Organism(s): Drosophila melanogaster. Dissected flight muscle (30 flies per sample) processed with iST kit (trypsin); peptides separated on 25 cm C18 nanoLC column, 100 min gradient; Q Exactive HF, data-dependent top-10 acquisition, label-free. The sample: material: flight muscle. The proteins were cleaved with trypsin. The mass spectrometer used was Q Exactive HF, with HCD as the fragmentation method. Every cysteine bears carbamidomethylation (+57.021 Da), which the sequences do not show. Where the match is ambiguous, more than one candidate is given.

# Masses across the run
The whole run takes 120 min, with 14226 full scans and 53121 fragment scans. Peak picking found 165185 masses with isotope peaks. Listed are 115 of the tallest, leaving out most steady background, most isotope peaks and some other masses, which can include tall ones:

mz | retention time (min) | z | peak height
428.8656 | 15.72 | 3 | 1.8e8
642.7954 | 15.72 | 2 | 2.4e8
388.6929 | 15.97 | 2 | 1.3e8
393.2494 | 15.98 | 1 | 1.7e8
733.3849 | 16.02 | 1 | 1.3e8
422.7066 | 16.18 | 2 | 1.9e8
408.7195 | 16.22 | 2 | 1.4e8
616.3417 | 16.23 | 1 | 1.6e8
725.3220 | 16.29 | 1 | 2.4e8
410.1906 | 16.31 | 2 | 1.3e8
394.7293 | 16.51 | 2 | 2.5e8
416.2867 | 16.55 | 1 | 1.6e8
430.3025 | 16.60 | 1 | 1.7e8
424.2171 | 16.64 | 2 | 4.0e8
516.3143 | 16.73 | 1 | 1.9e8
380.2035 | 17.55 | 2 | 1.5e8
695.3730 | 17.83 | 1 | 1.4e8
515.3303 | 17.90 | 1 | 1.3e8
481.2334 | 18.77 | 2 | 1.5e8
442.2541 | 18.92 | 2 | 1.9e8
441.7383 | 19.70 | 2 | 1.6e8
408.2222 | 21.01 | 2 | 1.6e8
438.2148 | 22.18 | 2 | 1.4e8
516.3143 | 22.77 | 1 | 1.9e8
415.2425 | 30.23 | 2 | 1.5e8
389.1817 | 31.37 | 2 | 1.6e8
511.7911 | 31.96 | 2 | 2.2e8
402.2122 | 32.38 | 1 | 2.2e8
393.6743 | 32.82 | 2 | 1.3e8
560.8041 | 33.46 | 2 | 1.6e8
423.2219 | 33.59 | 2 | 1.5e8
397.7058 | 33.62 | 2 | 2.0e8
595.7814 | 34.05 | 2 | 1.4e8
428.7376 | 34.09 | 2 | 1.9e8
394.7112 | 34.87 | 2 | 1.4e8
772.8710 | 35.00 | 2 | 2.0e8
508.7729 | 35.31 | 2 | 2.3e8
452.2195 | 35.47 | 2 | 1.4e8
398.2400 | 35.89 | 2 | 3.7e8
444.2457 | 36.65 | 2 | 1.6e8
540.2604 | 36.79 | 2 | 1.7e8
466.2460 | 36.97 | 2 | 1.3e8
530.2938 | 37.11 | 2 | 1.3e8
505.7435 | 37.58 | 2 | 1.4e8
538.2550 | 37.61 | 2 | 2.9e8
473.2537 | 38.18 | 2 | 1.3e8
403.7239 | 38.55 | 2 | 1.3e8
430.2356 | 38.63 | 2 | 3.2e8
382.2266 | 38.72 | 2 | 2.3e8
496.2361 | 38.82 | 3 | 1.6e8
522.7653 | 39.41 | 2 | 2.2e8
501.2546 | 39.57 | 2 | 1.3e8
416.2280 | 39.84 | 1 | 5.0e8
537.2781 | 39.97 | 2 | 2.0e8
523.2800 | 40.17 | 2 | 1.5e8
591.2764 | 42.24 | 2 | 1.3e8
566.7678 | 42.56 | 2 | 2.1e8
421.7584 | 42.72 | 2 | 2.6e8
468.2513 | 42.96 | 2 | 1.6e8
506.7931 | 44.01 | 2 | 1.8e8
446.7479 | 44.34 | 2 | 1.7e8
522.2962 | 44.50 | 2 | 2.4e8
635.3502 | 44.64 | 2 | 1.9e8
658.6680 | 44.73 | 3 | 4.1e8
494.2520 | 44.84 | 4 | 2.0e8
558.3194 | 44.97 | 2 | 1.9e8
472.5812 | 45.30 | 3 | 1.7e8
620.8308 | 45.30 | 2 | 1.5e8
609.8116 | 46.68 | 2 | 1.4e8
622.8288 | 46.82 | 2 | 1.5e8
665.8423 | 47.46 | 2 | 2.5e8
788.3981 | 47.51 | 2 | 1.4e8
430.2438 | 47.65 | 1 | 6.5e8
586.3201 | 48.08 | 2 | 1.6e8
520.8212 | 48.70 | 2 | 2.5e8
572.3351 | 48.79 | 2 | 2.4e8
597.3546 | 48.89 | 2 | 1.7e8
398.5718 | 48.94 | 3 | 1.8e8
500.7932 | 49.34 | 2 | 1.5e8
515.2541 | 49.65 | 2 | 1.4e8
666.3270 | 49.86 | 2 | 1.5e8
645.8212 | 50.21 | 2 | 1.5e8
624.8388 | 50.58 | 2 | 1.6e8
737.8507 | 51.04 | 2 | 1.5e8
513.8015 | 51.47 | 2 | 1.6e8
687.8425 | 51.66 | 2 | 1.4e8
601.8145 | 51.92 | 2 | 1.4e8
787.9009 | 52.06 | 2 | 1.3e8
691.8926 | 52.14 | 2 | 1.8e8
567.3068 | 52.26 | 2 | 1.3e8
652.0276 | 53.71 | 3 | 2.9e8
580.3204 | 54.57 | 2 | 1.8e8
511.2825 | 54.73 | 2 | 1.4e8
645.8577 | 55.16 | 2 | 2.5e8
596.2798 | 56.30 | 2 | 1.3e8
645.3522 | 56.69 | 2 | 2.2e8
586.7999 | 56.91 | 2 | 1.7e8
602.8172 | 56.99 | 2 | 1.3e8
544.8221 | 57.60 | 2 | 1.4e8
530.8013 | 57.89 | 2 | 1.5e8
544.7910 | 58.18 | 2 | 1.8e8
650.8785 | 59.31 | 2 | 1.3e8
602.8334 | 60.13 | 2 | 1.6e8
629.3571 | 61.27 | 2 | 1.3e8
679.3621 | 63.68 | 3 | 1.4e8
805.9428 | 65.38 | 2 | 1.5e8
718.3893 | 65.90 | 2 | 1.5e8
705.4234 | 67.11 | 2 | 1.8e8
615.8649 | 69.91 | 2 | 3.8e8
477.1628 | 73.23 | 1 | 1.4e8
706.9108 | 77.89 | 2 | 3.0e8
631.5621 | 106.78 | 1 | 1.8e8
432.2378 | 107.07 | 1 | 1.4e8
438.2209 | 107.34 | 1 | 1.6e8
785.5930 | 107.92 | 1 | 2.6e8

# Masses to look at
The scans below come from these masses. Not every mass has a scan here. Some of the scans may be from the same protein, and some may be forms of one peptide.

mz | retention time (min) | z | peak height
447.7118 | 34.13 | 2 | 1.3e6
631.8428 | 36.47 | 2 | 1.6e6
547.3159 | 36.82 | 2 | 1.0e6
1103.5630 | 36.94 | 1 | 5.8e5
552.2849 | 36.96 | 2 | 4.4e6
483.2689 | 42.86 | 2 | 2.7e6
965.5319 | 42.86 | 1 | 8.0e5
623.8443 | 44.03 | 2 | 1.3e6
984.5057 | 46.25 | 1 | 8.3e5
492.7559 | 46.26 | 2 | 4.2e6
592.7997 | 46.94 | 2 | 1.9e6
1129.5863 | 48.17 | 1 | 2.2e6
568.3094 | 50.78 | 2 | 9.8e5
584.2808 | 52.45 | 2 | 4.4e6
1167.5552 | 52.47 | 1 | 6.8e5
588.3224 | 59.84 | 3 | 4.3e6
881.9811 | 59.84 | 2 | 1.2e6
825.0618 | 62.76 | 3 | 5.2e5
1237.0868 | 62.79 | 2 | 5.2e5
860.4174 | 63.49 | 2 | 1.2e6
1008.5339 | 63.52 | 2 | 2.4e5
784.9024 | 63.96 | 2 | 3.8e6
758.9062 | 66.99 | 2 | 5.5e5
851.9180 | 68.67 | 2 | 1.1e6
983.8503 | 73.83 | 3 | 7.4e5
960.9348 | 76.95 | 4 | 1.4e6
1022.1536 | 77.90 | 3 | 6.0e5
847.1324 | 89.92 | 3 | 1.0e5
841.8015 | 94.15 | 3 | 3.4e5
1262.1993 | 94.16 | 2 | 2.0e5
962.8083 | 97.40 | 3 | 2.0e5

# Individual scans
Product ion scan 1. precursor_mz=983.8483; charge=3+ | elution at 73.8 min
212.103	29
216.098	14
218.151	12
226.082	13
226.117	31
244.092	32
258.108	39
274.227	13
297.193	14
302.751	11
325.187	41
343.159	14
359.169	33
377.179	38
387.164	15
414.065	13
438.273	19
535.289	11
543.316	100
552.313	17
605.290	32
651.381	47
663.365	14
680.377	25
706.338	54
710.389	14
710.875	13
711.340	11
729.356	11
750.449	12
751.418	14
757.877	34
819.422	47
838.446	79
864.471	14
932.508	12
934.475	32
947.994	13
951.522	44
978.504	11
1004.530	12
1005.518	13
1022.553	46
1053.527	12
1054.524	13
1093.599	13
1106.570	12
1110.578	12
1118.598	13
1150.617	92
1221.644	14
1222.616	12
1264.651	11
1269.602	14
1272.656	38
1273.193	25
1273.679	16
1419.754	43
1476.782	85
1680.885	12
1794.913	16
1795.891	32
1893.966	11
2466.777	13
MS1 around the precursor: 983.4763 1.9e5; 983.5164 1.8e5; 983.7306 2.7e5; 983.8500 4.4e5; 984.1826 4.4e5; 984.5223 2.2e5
Annotation: 218.151 [y2 +AK], 543.316 [y5 +PDI], 680.377 [y6 +H], 751.418 [y7 +A], 838.446 [y8 +S], 951.522 [y9 +I], 1022.553 [y10 +A], 1093.599 [y11 +A], 1150.617 [y12 +G], 1221.644 [y13 +A], 1419.754 [y15 +PT], 710.389 [y15²⁺], 1476.782 [y16 +G], 1680.885 [y18 +GF], 1795.891 [y19 +N[Deamidated]], 947.994 [y20²⁺ +V], 1054.524 [y22²⁺ +NV], 1273.193 [y27²⁺], 258.108 [b3 +EAG], 729.356 [b8], 1005.518 [y10-NH3], 1264.651 [y27-NH3²⁺], 387.164 [b4-H2O], 711.340 [b8-H2O], 226.117 [int PAG], 325.187 [int PAGV], 359.169 [int GFGP], 438.273 [int PAGVI], 552.313 [int PAGVIN]
Possible identities:
* EAGFPAGVINVVN[Deamidated]GFGPTAGAAISAHPDIAK (prob. 45%)
* EAGFPAGVINVVNGFGPTAGAAISAHPDIAK isolated at M+1 (prob. 40%)
* something unlisted (prob. 15%)

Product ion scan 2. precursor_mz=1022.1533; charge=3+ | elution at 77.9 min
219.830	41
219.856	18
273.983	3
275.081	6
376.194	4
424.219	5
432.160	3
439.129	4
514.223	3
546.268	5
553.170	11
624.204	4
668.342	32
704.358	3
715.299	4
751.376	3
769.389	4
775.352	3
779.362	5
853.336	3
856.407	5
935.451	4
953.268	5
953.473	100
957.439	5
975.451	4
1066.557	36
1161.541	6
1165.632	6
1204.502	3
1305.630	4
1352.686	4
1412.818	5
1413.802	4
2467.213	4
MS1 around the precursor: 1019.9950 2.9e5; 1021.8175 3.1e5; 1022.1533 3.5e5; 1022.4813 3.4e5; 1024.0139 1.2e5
Annotation: 424.219 [y4], 668.342 [y6 +PF], 769.389 [y7 +T], 953.473 [y9 +PS], 1066.557 [y10 +L], 1165.632 [y11 +V], 546.268 [b5], 975.451 [b10], 1161.541 [b11 +W], 751.376 [y7-H2O], 376.194 [y7-H2O²⁺], 715.299 [b7-NH3], 957.439 [b10-H2O], 275.081 [int NC], 439.129 [int CYD], 553.170 [int NCYD]
Possible identities:
* FANNVDAGSVWINCYDAVLPSTPFGGYK isolated at M+2 (prob. 85%)
* something unlisted (prob. 15%)

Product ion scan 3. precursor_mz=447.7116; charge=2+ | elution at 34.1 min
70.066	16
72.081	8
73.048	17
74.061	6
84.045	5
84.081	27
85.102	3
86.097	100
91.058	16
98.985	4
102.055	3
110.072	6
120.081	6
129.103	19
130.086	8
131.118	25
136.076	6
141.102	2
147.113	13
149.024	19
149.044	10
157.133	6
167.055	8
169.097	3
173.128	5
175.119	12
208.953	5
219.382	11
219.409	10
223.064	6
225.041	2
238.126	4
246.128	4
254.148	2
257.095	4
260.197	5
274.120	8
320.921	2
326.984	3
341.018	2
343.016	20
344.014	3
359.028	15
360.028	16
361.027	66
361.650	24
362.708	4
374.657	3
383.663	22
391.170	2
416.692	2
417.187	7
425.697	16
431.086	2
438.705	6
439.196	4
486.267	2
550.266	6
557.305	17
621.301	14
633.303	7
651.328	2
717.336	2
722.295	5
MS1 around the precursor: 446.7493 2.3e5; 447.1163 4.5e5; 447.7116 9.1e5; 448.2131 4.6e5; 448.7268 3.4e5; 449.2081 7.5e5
Annotation: 175.119 [y1 +R], 550.266 [y4 +LM[Oxidation]D], 621.301 [y5 +A], 391.170 [y6²⁺ +C], 274.120 [b2 +LC], 486.267 [y4-CH4SO], 557.305 [y5-CH4SO], 717.336 [y6-CH4SO], 246.128 [a2], 438.705 [prec-H2O²⁺], 439.196 [prec-NH3²⁺], 86.097 [imm. L/I]
Possible identities:
* LCALM[Oxidation]DR (prob. 99%)

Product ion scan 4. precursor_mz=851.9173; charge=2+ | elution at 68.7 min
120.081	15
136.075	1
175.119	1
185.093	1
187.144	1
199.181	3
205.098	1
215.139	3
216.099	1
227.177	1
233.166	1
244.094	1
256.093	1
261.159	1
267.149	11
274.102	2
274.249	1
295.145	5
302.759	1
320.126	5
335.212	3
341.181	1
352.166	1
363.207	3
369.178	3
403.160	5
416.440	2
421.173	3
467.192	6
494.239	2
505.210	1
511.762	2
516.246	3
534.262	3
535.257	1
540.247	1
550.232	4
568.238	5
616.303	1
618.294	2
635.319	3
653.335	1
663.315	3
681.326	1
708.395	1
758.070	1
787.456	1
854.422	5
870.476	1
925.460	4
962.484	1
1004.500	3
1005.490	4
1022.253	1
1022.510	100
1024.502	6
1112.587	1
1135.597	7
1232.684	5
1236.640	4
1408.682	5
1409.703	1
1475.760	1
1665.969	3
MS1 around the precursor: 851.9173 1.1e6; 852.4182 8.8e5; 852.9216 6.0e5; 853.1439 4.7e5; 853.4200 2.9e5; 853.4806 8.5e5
Annotation: 175.119 [y1 +R], 494.239 [y4 +SMT], 854.422 [y8], 925.460 [y9 +A], 1022.510 [y10 +P], 511.762 [y10²⁺], 1135.597 [y11 +I], 1236.640 [y12 +T], 1408.682 [y14 +GD], 295.145 [b2 +FF], 352.166 [b3 +G], 467.192 [b4 +D], 568.238 [b5 +T], 681.326 [b6 +I], 1004.500 [y10-H2O], 1005.490 [y10-NH3], 550.232 [b5-H2O], 663.315 [b6-H2O], 267.149 [a2], 540.247 [a5], 653.335 [a6], 187.144 [int TI-CO], 205.098 [int FG], 215.139 [int TI], 256.093 [int GDT-H2O], 274.102 [int GDT], 320.126 [int FGD], 421.173 [int FGDT], 120.081 [imm. F]
Possible identities:
* FFGDTIPAGGFVSMTR (prob. 99%)

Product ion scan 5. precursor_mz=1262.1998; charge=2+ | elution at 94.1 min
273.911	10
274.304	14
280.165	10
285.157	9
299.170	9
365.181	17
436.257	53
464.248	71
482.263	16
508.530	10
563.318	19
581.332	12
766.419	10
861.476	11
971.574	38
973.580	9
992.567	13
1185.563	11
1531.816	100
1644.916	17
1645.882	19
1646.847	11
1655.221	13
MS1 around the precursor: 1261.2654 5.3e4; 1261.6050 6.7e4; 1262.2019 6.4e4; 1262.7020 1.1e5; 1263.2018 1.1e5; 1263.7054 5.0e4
Annotation: 971.574 [y8], 1531.816 [y12], 1644.916 [y13 +I], 482.263 [b5], 581.332 [b6 +V], 766.419 [b8 +GQ], 992.567 [b10 +II], 365.181 [b4-H2O], 464.248 [b5-H2O], 563.318 [b6-H2O], 861.476 [b9-H2O], 285.157 [int VGQ], 299.170 [int GQI]
Possible identities:
* EPVGVVGQIIPWNYPLLMLAWK (prob. 90%)

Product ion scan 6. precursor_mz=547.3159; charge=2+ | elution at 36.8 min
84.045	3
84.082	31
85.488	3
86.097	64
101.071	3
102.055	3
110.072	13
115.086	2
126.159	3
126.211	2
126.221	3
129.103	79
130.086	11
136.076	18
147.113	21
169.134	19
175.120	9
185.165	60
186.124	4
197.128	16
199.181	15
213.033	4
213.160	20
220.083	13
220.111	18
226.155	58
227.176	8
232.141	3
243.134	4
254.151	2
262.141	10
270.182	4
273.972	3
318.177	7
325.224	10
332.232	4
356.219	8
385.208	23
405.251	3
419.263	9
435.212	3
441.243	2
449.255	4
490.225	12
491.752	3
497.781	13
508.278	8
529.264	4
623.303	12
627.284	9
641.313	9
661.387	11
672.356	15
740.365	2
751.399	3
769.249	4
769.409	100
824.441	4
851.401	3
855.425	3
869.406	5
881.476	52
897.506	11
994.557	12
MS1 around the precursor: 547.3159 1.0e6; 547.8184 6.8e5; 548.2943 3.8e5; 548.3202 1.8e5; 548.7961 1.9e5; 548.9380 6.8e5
Annotation: 147.113 [y1 +K], 332.232 [y3 +GK], 419.263 [y4 +S], 661.387 [y6 +IE], 824.441 [y7 +Y], 881.476 [y8 +G], 441.243 [y8²⁺], 994.557 [y9 +L], 497.781 [y9²⁺], 213.160 [b2 +VL], 270.182 [b3 +G], 129.103 [y1-H2O], 130.086 [y1-NH3], 185.165 [a2], 84.045 [imm. E-H2O], 84.082 [imm. K-NH3], 86.097 [imm. L/I], 102.055 [imm. E], 136.076 [imm. Y]
Possible identities:
* VLGYIESGKK (prob. 95%)
Likely also present: LLELHGDGGGK (2+), giving 227.176 [b2], 318.177 [y4], 356.219 [b3], 490.225 [y6], 627.284 [y7], 740.365 [y8], 869.406 [y9]

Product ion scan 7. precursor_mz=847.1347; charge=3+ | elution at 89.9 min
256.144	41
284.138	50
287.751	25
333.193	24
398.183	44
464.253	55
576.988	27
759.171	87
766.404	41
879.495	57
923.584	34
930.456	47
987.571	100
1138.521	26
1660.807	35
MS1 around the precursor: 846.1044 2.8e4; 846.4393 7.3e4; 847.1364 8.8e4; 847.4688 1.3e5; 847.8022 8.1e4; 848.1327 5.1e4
Annotation: 333.193 [y2 +WK], 987.571 [y8], 766.404 [b8], 879.495 [b9 +I], 464.253 [b5-H2O], 398.183 [int PWN]
Possible identities:
* EPVGVVGQIIPWNYPLLM[Oxidation]LAWK (prob. 60%)
* something unlisted (prob. 40%)

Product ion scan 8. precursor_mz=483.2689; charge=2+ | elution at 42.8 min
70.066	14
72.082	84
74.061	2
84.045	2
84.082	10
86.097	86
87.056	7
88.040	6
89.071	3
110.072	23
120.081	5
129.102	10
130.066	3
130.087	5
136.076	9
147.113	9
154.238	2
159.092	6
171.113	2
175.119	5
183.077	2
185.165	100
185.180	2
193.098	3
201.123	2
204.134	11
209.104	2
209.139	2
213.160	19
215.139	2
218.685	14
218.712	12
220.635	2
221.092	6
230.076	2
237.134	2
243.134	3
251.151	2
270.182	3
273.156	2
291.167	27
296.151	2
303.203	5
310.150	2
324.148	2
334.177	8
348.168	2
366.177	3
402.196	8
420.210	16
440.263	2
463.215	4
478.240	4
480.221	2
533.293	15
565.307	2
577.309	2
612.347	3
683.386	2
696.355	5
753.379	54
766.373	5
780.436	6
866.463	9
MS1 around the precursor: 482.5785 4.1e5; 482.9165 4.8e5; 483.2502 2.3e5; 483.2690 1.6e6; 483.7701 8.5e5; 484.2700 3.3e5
Against scan 6, this peptide measures about 128.09 Da lighter. Recurring here: scan 6's b2, b3 and y1. Moved by the same mass: that scan's y3 to 204.134 (y2 here), y4 to 291.167 (y3 here), y6 to 533.293 (y5 here), y7 to 696.355 (y6 here), y8 to 753.379 (y7 here).
Annotation: 147.113 [y1 +K], 204.134 [y2 +G], 291.167 [y3 +S], 420.210 [y4 +E], 533.293 [y5 +I], 696.355 [y6 +Y], 753.379 [y7 +G], 866.463 [y8 +L], 213.160 [b2 +VL], 270.182 [b3 +G], 129.102 [y1-H2O], 130.087 [y1-NH3], 273.156 [y3-H2O], 402.196 [y4-H2O], 185.165 [a2], 171.113 [int LG], 193.098 [int GY-CO], 215.139 [int IE-CO], 221.092 [int GY], 243.134 [int IE], 334.177 [int LGY], 72.082 [imm. V], 84.045 [imm. E-H2O], 84.082 [imm. K-NH3], 86.097 [imm. L/I], 136.076 [imm. Y]
Possible identities:
* VLGYIESGK (prob. 99%)
Likely also present: NDIHWPATAHVGK (3+), giving 230.076 [b2], 303.203 [y3], 440.263 [y4], 480.221 [b4], 612.347 [y6], 683.386 [y7], 780.436 [y8]

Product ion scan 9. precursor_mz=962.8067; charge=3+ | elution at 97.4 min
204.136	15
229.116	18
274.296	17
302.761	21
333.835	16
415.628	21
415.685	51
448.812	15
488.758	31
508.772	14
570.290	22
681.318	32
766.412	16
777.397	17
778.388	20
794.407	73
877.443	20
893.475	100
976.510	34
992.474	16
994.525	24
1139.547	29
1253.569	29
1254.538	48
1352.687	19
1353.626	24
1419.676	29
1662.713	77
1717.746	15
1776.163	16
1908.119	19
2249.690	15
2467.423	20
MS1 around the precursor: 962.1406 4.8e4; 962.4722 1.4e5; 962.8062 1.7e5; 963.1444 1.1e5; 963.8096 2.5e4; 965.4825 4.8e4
Annotation: none made
Possible identities: no confident match

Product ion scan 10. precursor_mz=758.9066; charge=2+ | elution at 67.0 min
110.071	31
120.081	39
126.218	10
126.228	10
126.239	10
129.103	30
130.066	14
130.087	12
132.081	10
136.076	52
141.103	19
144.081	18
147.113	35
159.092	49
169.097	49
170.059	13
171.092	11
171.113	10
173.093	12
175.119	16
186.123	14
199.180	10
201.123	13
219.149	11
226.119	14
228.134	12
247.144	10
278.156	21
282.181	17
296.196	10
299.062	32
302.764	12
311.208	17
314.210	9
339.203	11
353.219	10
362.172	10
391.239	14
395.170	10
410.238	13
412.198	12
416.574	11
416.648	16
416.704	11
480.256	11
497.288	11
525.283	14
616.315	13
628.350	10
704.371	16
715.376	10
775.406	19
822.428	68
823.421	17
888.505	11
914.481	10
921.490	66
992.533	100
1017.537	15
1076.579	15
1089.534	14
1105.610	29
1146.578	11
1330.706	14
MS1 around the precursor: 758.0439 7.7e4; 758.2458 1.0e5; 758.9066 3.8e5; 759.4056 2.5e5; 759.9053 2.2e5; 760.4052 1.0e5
Annotation: 147.113 [y1 +K], 278.156 [y2 +M], 391.239 [y3 +I], 822.428 [y7], 921.490 [y8 +V], 992.533 [y9 +A], 1105.610 [y10 +L], 1330.706 [y13 +GPA], 412.198 [b4], 525.283 [b5 +L], 129.103 [y1-H2O], 130.087 [y1-NH3], 628.350 [y12-H2O²⁺], 497.288 [a5], 226.119 [int GPA], 228.134 [int AVG], 282.181 [int PAL], 339.203 [int GPAL], 353.219 [int PALA], 159.092 [imm. W]
Possible identities:
* WGPALAVGCTIIMK (prob. 99%)

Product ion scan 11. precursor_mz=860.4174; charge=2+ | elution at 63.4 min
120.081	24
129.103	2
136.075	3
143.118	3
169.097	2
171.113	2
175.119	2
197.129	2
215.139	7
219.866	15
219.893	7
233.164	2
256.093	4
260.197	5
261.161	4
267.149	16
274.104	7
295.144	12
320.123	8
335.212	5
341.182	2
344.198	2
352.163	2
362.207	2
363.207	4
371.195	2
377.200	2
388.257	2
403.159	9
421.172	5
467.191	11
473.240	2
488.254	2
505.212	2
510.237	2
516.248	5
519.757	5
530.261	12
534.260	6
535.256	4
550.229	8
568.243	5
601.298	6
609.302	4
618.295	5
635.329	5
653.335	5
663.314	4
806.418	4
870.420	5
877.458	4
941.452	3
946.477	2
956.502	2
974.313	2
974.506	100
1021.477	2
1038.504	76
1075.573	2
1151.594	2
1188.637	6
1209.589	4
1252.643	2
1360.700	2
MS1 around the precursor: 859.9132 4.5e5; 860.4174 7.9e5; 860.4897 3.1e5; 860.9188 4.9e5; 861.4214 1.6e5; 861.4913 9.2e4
Annotation: 175.119 [y1 +R], 510.237 [y4 +SM[Oxidation]T], 609.302 [y5 +V], 870.420 [y8 +GGF], 941.452 [y9 +A], 1038.504 [y10 +P], 519.757 [y10²⁺], 1151.594 [y11 +I], 1252.643 [y12 +T], 295.144 [b2 +FF], 352.163 [b3 +G], 467.191 [b4 +D], 568.243 [b5 +T], 1209.589 [b12], 806.418 [y8-CH4SO], 877.458 [y9-CH4SO], 974.506 [y10-CH4SO], 1021.477 [y10-NH3], 1188.637 [y12-CH4SO], 550.229 [b5-H2O], 663.314 [b6-H2O], 267.149 [a2], 169.097 [int PA], 197.129 [int TI-H2O], 215.139 [int TI], 256.093 [int GDT-H2O], 274.104 [int GDT], 320.123 [int FGD], 421.172 [int FGDT], 120.081 [imm. F]
Possible identities:
* FFGDTIPAGGFVSM[Oxidation]TR isolated at M+1 (prob. 99%)

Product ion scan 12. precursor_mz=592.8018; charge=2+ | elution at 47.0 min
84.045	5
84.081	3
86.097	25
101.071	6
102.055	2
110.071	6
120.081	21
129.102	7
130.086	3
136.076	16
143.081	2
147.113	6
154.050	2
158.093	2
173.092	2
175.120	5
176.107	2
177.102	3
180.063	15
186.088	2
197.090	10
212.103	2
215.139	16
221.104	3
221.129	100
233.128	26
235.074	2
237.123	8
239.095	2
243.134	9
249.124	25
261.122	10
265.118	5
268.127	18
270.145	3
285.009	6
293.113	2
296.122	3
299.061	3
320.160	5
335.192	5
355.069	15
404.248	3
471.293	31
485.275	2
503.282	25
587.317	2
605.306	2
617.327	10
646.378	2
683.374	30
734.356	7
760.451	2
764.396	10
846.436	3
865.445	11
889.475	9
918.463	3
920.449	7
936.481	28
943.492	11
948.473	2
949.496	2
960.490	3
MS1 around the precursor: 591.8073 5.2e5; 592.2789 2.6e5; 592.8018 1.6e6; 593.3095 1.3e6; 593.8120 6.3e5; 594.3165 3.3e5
Annotation: 147.113 [y1 +K], 335.192 [y3 +TS], 503.282 [y5 +PA], 617.327 [y6 +N], 764.396 [y7 +F], 865.445 [y8 +T], 936.481 [y9 +A], 249.124 [b2 +TF], 320.160 [b3 +A], 129.102 [y1-H2O], 130.086 [y1-NH3], 485.275 [y5-H2O], 918.463 [y9-H2O], 221.129 [a2], 173.092 [int AT], 212.103 [int NP], 270.145 [int PAT], 84.081 [imm. K-NH3], 120.081 [imm. F]
Possible identities:
* TFATFNPATSK (prob. 99%)

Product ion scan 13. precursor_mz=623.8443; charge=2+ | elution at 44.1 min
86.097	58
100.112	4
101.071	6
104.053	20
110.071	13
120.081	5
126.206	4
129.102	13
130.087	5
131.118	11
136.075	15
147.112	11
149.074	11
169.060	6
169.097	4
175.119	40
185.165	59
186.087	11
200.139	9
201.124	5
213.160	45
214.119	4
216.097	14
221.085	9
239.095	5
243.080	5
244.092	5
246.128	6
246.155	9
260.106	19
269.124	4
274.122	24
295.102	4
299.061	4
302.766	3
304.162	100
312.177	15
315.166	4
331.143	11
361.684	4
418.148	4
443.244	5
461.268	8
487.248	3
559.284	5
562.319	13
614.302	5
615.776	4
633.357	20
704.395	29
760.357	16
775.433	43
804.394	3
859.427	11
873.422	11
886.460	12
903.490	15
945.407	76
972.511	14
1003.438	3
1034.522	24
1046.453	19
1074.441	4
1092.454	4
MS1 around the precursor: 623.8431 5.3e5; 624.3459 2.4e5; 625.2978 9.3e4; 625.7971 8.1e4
Annotation: 147.112 [y1 +K], 461.268 [y4 +SNL], 562.319 [y5 +T], 633.357 [y6 +A], 704.395 [y7 +A], 775.433 [y8 +A], 903.490 [y9 +Q], 1034.522 [y10 +M], 213.160 [b2 +IV], 129.102 [y1-H2O], 130.087 [y1-NH3], 886.460 [y9-NH3], 443.244 [y9-H2O²⁺], 185.165 [a2], 214.119 [int AAA], 315.166 [int SNL], 331.143 [int MQA], 86.097 [imm. L/I], 101.071 [imm. Q], 104.053 [imm. M]
Possible identities:
* IVMQAAATSNLK (prob. 99%)

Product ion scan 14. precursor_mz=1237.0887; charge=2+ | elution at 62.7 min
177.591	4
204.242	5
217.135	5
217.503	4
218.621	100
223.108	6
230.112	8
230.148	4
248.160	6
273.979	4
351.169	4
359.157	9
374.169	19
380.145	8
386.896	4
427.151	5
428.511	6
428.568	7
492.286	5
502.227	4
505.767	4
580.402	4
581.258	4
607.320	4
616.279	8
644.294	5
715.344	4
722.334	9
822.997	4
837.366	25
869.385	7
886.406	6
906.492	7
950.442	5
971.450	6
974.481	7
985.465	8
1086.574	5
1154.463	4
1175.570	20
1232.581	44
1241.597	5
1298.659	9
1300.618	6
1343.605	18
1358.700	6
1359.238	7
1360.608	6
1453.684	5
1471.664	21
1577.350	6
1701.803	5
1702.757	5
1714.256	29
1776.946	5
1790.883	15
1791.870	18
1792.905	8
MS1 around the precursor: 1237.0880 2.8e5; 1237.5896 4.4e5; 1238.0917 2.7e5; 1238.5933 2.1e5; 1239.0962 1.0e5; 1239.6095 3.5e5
Annotation: 248.160 [y2 +TK], 492.286 [y4 +ML], 607.320 [y5 +D], 722.334 [y6 +D], 837.366 [y7 +D], 950.442 [y8 +I], 1175.570 [y10 +PQ], 1232.581 [y11 +G], 1701.803 [y15], 644.294 [b6], 886.406 [b8 +QN], 985.465 [b9 +V], 1241.597 [b11 +QQ], 230.148 [y2-H2O], 1343.605 [y12-NH3], 1471.664 [y13-NH3], 971.450 [y17-NH3²⁺], 351.169 [b4-NH3], 869.385 [b8-NH3], 374.169 [int PFE], 502.227 [int PFEQ], 715.344 [int PFEQNV]
Possible identities:
* VGNPFEQNVQQGPQIDDDMLTK (prob. 99%)

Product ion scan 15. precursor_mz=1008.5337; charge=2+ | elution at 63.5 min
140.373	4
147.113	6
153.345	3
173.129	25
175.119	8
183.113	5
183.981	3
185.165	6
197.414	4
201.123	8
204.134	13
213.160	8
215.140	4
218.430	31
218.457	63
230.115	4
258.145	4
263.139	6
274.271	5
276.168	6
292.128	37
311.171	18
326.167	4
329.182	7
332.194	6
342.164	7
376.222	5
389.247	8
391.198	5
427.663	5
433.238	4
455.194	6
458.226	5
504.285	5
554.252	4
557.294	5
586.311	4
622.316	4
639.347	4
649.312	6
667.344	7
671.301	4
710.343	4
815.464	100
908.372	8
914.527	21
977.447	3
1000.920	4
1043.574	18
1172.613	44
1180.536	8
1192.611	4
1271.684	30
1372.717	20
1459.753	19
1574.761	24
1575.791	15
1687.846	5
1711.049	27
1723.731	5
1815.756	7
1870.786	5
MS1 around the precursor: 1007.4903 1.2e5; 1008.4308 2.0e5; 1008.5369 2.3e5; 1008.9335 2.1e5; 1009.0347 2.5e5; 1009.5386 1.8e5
Annotation: 175.119 [y1 +R], 276.168 [y2 +T], 389.247 [y3 +I], 504.285 [y4 +D], 815.464 [y7 +PLT], 914.527 [y8 +V], 1043.574 [y9 +E], 1172.613 [y10 +E], 1271.684 [y11 +V], 1372.717 [y12 +T], 1459.753 [y13 +S], 1574.761 [y14 +D], 1687.846 [y15 +L], 201.123 [b2 +VT], 329.182 [b3 +Q], 557.294 [b5 +LD], 183.113 [b2-H2O], 311.171 [b3-H2O], 173.129 [a2], 215.140 [int LT], 230.115 [int TQ], 458.226 [int TQLD]
Possible identities:
* VTQLDSTVEEVPLTDITR (prob. 99%)

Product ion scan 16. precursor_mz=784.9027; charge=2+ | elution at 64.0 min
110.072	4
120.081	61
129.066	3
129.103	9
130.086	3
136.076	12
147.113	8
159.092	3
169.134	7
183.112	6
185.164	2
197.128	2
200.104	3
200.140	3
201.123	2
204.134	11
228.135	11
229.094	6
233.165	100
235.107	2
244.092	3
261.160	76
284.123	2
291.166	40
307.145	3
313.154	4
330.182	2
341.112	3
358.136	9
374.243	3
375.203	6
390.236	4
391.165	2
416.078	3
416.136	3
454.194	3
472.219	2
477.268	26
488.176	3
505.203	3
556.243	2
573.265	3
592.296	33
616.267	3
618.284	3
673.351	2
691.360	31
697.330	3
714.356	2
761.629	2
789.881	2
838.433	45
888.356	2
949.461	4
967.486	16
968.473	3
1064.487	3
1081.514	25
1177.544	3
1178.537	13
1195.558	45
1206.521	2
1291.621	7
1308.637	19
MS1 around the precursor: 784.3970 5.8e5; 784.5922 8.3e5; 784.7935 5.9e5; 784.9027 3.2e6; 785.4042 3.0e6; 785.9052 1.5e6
Annotation: 147.113 [y1 +K], 204.134 [y2 +G], 291.166 [y3 +S], 390.236 [y4 +V], 477.268 [y5 +S], 592.296 [y6 +D], 691.360 [y7 +V], 838.433 [y8 +F], 967.486 [y9 +E], 1081.514 [y10 +N], 1195.558 [y11 +N], 1308.637 [y12 +I], 261.160 [b2 +LF], 374.243 [b3 +I], 129.103 [y1-H2O], 130.086 [y1-NH3], 673.351 [y7-H2O], 949.461 [y9-H2O], 1064.487 [y10-NH3], 1177.544 [y11-H2O], 1178.537 [y11-NH3], 1291.621 [y12-NH3], 714.356 [b6-NH3], 233.165 [a2], 200.140 [int IN-CO], 228.135 [int IN], 229.094 [int NN], 244.092 [int NE], 358.136 [int NNE], 375.203 [int FIN], 505.203 [int NNEF], 120.081 [imm. F]
Possible identities:
* LFINNEFVDSVSGK (prob. 99%)

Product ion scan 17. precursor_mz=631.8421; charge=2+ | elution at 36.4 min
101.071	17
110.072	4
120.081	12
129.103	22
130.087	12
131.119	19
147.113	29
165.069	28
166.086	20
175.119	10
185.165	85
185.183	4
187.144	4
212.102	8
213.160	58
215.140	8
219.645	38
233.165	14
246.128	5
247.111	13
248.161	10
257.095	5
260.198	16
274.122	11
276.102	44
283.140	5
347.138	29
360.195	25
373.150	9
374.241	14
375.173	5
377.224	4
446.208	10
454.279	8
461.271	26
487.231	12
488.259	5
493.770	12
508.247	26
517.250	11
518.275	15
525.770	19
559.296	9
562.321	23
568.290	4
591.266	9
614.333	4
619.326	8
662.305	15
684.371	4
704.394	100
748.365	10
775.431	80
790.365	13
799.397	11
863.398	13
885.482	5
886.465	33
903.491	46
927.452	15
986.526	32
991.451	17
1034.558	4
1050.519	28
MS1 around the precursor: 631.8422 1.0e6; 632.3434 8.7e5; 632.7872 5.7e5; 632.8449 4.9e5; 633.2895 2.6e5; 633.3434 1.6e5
Compared with scan 13, this peptide measures about 16.00 Da heavier. Shared peaks include that scan's b2, y1, y4, y5, y7, y8 and y9. Shifted by that mass: scan 13's y10 to 1050.519.
Annotation: 147.113 [y1 +K], 260.198 [y2 +L], 374.241 [y3 +N], 461.271 [y4 +S], 562.321 [y5 +T], 704.394 [y7 +AA], 775.431 [y8 +A], 903.491 [y9 +Q], 1050.519 [y10 +M[Oxidation]], 525.770 [y10²⁺], 213.160 [b2 +IV], 360.195 [b3 +M[Oxidation]], 488.259 [b4 +Q], 559.296 [b5 +A], 129.103 [y1-H2O], 130.087 [y1-NH3], 885.482 [y9-H2O], 886.465 [y9-NH3], 986.526 [y10-CH4SO], 493.770 [y10-CH4SO²⁺], 517.250 [y10-NH3²⁺], 185.165 [a2], 247.111 [int VM[Oxidation]], 276.102 [int M[Oxidation]Q], 347.138 [int M[Oxidation]QA], 375.173 [int VM[Oxidation]Q], 446.208 [int VM[Oxidation]QA], 101.071 [imm. Q]
Possible identities:
* IVM[Oxidation]QAAATSNLK (prob. 99%)

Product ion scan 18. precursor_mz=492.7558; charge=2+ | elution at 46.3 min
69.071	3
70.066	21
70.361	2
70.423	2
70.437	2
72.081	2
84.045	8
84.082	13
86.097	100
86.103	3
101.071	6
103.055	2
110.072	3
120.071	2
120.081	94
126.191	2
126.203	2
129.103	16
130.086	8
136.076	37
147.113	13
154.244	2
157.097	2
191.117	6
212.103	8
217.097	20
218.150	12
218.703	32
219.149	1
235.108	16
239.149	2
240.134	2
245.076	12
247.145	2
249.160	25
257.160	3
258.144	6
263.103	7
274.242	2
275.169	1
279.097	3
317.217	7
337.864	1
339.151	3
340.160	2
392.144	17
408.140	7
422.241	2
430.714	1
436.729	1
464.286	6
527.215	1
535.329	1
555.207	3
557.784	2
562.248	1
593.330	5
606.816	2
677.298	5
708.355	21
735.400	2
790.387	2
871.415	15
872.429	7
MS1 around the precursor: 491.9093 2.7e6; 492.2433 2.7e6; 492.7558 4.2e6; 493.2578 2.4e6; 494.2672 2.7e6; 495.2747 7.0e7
Annotation: 147.113 [y1 +K], 218.150 [y2 +A], 317.217 [y3 +V], 464.286 [y4 +F], 593.330 [y5 +E], 708.355 [y6 +D], 871.415 [y7 +Y], 129.103 [y1-H2O], 130.086 [y1-NH3], 249.160 [a2], 219.149 [int FV-CO], 245.076 [int DE], 247.145 [int FV], 279.097 [int YD], 392.144 [int DEF], 408.140 [int YDE], 555.207 [int YDEF], 72.081 [imm. V], 84.045 [imm. E-H2O], 84.082 [imm. K-NH3], 86.097 [imm. L/I], 120.081 [imm. F], 136.076 [imm. Y]
Possible identities:
* IYDEFVAK (prob. 99%)

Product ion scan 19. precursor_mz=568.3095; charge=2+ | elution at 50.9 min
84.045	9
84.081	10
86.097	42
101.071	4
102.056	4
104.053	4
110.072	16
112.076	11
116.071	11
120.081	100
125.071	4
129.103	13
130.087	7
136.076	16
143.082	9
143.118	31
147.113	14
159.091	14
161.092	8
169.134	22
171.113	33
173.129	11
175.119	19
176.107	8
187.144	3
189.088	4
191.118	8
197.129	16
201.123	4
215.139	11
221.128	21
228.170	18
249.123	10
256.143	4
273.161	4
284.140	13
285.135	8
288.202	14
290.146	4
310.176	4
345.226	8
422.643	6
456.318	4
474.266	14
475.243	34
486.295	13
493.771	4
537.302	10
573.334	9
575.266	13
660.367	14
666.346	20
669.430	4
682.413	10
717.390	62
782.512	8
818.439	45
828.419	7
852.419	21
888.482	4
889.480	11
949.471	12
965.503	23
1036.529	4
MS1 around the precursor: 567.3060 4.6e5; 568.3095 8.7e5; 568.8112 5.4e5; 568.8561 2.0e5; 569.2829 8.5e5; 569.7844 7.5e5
Annotation: 175.119 [y1 +R], 345.226 [y3 +IG], 474.266 [y4 +E], 573.334 [y5 +V], 660.367 [y6 +S], 717.390 [y7 +G], 818.439 [y8 +T], 965.503 [y9 +F], 1036.529 [y10 +A], 171.113 [b2 +VA], 143.118 [a2], 221.128 [int FT-CO], 249.123 [int FT], 84.045 [imm. E-H2O], 86.097 [imm. L/I], 102.056 [imm. E], 120.081 [imm. F]
Possible identities:
* VAFTGSVEIGR (prob. 99%)

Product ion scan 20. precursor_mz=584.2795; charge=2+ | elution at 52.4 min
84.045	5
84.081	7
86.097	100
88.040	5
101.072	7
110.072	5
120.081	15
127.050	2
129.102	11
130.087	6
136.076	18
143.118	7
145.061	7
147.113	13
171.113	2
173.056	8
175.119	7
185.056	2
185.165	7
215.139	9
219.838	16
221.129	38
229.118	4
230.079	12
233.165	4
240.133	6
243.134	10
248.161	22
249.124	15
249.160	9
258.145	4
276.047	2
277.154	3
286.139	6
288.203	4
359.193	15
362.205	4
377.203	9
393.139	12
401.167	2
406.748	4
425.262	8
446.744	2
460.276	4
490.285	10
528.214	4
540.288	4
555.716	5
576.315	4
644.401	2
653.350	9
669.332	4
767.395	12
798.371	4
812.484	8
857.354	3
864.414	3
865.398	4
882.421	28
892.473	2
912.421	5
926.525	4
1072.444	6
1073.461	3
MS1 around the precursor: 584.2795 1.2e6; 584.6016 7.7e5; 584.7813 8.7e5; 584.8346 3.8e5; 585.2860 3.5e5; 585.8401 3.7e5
Annotation: 147.113 [y1 +K], 248.161 [y2 +T], 377.203 [y3 +E], 490.285 [y4 +L], 653.350 [y5 +Y], 767.395 [y6 +N], 882.421 [y7 +D], 173.056 [b2 +DG], 286.139 [b3 +L], 401.167 [b4 +D], 129.102 [y1-H2O], 130.087 [y1-NH3], 359.193 [y3-H2O], 864.414 [y7-H2O], 865.398 [y7-NH3], 88.040 [a1], 145.061 [a2], 258.145 [a3], 143.118 [int GL-CO], 171.113 [int GL], 215.139 [int LE-CO], 229.118 [int LD], 230.079 [int DN], 243.134 [int LE], 249.160 [int YL-CO], 277.154 [int YL], 393.139 [int DNY], 84.045 [imm. E-H2O], 84.081 [imm. K-NH3], 86.097 [imm. L/I], 136.076 [imm. Y]
Possible identities:
* DGLDNYLETK (prob. 99%)

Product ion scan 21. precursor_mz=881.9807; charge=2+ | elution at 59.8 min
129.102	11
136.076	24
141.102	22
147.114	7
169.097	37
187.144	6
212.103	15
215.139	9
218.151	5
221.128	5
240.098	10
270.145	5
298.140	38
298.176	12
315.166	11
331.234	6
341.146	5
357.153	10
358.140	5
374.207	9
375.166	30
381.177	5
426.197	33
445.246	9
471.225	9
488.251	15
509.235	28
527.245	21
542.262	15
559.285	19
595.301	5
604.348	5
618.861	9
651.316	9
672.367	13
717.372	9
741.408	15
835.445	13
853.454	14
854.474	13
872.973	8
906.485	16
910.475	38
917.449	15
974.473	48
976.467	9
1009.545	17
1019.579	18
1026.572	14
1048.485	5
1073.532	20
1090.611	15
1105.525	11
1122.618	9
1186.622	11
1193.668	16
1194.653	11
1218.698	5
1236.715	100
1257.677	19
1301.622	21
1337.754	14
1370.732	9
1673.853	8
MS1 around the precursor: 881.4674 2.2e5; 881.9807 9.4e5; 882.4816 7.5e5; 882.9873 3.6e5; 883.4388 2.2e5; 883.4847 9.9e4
Annotation: 147.114 [y1 +K], 218.151 [y2 +A], 331.234 [y3 +L], 604.348 [y6 +MAA], 741.408 [y7 +H], 1026.572 [y10 +TAL], 1236.715 [y12 +PL], 618.861 [y12²⁺], 1337.754 [y13 +T], 169.097 [b2 +PA], 298.140 [b3 +E], 426.197 [b4 +Q], 527.245 [b5 +T], 129.102 [y1-H2O], 1009.545 [y10-NH3], 1218.698 [y12-H2O], 509.235 [b5-H2O], 141.102 [a2], 270.145 [a3], 872.973 [prec-H2O²⁺]
Possible identities:
* PAEQTPLTALHMAALAK (prob. 99%)

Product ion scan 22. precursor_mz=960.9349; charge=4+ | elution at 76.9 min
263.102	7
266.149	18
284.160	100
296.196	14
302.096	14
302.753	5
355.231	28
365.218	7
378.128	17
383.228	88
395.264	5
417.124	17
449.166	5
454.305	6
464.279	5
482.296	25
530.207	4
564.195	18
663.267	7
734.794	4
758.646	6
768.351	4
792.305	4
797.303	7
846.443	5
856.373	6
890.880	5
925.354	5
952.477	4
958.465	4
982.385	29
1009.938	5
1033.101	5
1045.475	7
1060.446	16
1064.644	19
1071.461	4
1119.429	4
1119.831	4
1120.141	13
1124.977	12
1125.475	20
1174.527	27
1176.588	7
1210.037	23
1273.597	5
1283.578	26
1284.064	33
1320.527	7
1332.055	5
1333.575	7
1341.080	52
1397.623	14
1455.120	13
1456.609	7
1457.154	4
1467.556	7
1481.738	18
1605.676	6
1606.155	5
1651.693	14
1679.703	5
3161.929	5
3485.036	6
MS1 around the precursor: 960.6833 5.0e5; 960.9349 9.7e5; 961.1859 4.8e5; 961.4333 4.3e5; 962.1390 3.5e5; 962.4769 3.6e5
Annotation: 797.303 [y7], 925.354 [y8 +Q], 982.385 [y9 +G], 1119.429 [y10 +H], 1320.527 [y12 +SN], 1651.693 [y15 +ALF], 890.880 [y16²⁺ +E], 1009.938 [y18²⁺ +TH], 1060.446 [y19²⁺ +T], 1124.977 [y20²⁺ +E], 1174.527 [y21²⁺ +V], 1210.037 [y22²⁺ +A], 1283.578 [y23²⁺ +F], 1341.080 [y24²⁺ +D], 1397.623 [y25²⁺ +I], 1455.120 [y26²⁺ +D], 1605.676 [y29²⁺ +DDA], 1119.831 [y30³⁺ +F], 284.160 [b3 +SPV], 383.228 [b4 +V], 482.296 [b5 +V], 1045.475 [b10], 1273.597 [b12 +ID], 1332.055 [y24-H2O²⁺], 266.149 [b3-H2O], 365.218 [b4-H2O], 464.279 [b5-H2O], 355.231 [a4], 454.305 [a5], 263.102 [int FD], 296.196 [int PVV], 302.096 [int DDA], 378.128 [int FDD], 395.264 [int PVVV], 417.124 [int DDAD], 449.166 [int FDDA], 1125.475 [y20²⁺ M+1]
Possible identities:
* SPVVVFDDADIDFAVETTHEALFSNHGQSCCAGSR isolated at M+2 (prob. 99%)

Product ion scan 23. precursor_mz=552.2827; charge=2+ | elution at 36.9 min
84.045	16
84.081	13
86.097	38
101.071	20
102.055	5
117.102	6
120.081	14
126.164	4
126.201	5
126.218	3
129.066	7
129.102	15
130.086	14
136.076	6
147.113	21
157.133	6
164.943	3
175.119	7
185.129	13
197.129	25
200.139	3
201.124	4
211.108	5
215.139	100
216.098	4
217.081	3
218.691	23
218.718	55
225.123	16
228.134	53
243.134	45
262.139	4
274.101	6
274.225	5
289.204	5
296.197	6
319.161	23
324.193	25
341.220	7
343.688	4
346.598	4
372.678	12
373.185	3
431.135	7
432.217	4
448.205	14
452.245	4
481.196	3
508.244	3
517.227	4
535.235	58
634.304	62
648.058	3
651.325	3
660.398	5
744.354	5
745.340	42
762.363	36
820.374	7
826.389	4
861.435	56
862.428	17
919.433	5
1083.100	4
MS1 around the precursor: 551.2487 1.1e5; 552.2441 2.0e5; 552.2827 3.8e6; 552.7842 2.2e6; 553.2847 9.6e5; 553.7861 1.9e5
Annotation: 147.113 [y1 +K], 262.139 [y2 +D], 319.161 [y3 +G], 448.205 [y4 +E], 535.235 [y5 +S], 634.304 [y6 +V], 762.363 [y7 +Q], 861.435 [y8 +V], 243.134 [b2 +EI], 129.102 [y1-H2O], 130.086 [y1-NH3], 517.227 [y5-H2O], 744.354 [y7-H2O], 745.340 [y7-NH3], 372.678 [y7-H2O²⁺], 225.123 [b2-H2O], 324.193 [b3-H2O], 452.245 [b4-H2O], 102.055 [a1], 215.139 [a2], 200.139 [int VQ-CO], 217.081 [int SE], 228.134 [int VQ], 274.101 [int SEG], 341.220 [int IVQ], 84.045 [imm. E-H2O], 84.081 [imm. K-NH3], 86.097 [imm. L/I], 101.071 [imm. Q]
Possible identities:
* EIVQVSEGDK (prob. 99%)

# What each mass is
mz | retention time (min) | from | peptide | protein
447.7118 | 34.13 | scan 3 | LCALM[Oxidation]DR | Uncharacterized protein, isoform B (A0A0B4K6I6)
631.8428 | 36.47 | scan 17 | IVM[Oxidation]QAAATSNLK | Uncharacterized protein, isoform B (A0A0B4K6I6)
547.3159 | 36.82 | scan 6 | VLGYIESGKK | Uncharacterized protein, isoform B (A0A0B4K6I6)
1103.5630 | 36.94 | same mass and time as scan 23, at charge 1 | EIVQVSEGDK | Uncharacterized protein, isoform B (A0A0B4K6I6)
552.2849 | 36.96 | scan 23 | EIVQVSEGDK | Uncharacterized protein, isoform B (A0A0B4K6I6)
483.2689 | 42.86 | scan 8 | VLGYIESGK | Uncharacterized protein, isoform B (A0A0B4K6I6)
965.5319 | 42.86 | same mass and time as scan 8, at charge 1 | VLGYIESGK | Uncharacterized protein, isoform B (A0A0B4K6I6)
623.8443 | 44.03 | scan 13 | IVMQAAATSNLK | Uncharacterized protein, isoform B (A0A0B4K6I6)
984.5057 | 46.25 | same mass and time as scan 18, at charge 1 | IYDEFVAK | Uncharacterized protein, isoform B (A0A0B4K6I6)
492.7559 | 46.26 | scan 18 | IYDEFVAK | Uncharacterized protein, isoform B (A0A0B4K6I6)
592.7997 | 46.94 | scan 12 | TFATFNPATSK | Uncharacterized protein, isoform B (A0A0B4K6I6)
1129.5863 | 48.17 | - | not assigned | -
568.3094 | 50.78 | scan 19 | VAFTGSVEIGR | Uncharacterized protein, isoform B (A0A0B4K6I6)
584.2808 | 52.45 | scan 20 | DGLDNYLETK | Uncharacterized protein, isoform B (A0A0B4K6I6)
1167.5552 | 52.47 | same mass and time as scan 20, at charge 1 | DGLDNYLETK | Uncharacterized protein, isoform B (A0A0B4K6I6)
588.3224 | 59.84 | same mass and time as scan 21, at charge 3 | PAEQTPLTALHMAALAK | Uncharacterized protein, isoform B (A0A0B4K6I6)
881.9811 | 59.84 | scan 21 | PAEQTPLTALHMAALAK | Uncharacterized protein, isoform B (A0A0B4K6I6)
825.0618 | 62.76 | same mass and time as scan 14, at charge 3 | VGNPFEQNVQQGPQIDDDMLTK | Uncharacterized protein, isoform B (A0A0B4K6I6)
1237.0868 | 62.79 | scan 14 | VGNPFEQNVQQGPQIDDDMLTK | Uncharacterized protein, isoform B (A0A0B4K6I6)
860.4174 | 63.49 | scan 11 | FFGDTIPAGGFVSM[Oxidation]TR isolated at M+1 | Uncharacterized protein, isoform B (A0A0B4K6I6)
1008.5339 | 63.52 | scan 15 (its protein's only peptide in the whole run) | VTQLDSTVEEVPLTDITR | SCAR (rests on one peptide)
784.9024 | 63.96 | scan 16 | LFINNEFVDSVSGK | Uncharacterized protein, isoform B (A0A0B4K6I6)
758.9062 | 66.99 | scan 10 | WGPALAVGCTIIMK | Uncharacterized protein, isoform B (A0A0B4K6I6)
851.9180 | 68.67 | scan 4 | FFGDTIPAGGFVSMTR | Uncharacterized protein, isoform B (A0A0B4K6I6)
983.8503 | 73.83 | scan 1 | EAGFPAGVINVVN[Deamidated]GFGPTAGAAISAHPDIAK (uncertain) | Uncharacterized protein, isoform B (A0A0B4K6I6)
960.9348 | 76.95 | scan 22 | SPVVVFDDADIDFAVETTHEALFSNHGQSCCAGSR isolated at M+2 | Uncharacterized protein, isoform B (A0A0B4K6I6)
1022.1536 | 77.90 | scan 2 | FANNVDAGSVWINCYDAVLPSTPFGGYK isolated at M+2 | Uncharacterized protein, isoform B (A0A0B4K6I6)
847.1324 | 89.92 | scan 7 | EPVGVVGQIIPWNYPLLM[Oxidation]LAWK (uncertain) | Uncharacterized protein, isoform B (A0A0B4K6I6), if the peptide is right
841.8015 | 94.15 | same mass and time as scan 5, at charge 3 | EPVGVVGQIIPWNYPLLMLAWK | Uncharacterized protein, isoform B (A0A0B4K6I6)
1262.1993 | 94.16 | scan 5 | EPVGVVGQIIPWNYPLLMLAWK | Uncharacterized protein, isoform B (A0A0B4K6I6)
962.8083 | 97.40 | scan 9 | not assigned | -

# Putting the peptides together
- Scans 1, 2, 3, 4, 5, 6, 8, 10, 11, 12, 13, 14, 16, 17, 18, 19, 20, 21, 22 and 23: 18 peptides of Uncharacterized protein, isoform B (CT19744, A0A0B4K6I6). These scans cover residues 36-70, 105-111, 152-167, 169-275, 285-319, 326-333, 343-374, 454-481 and 492-501 of its 508 residues. Scan 7 may belong here too.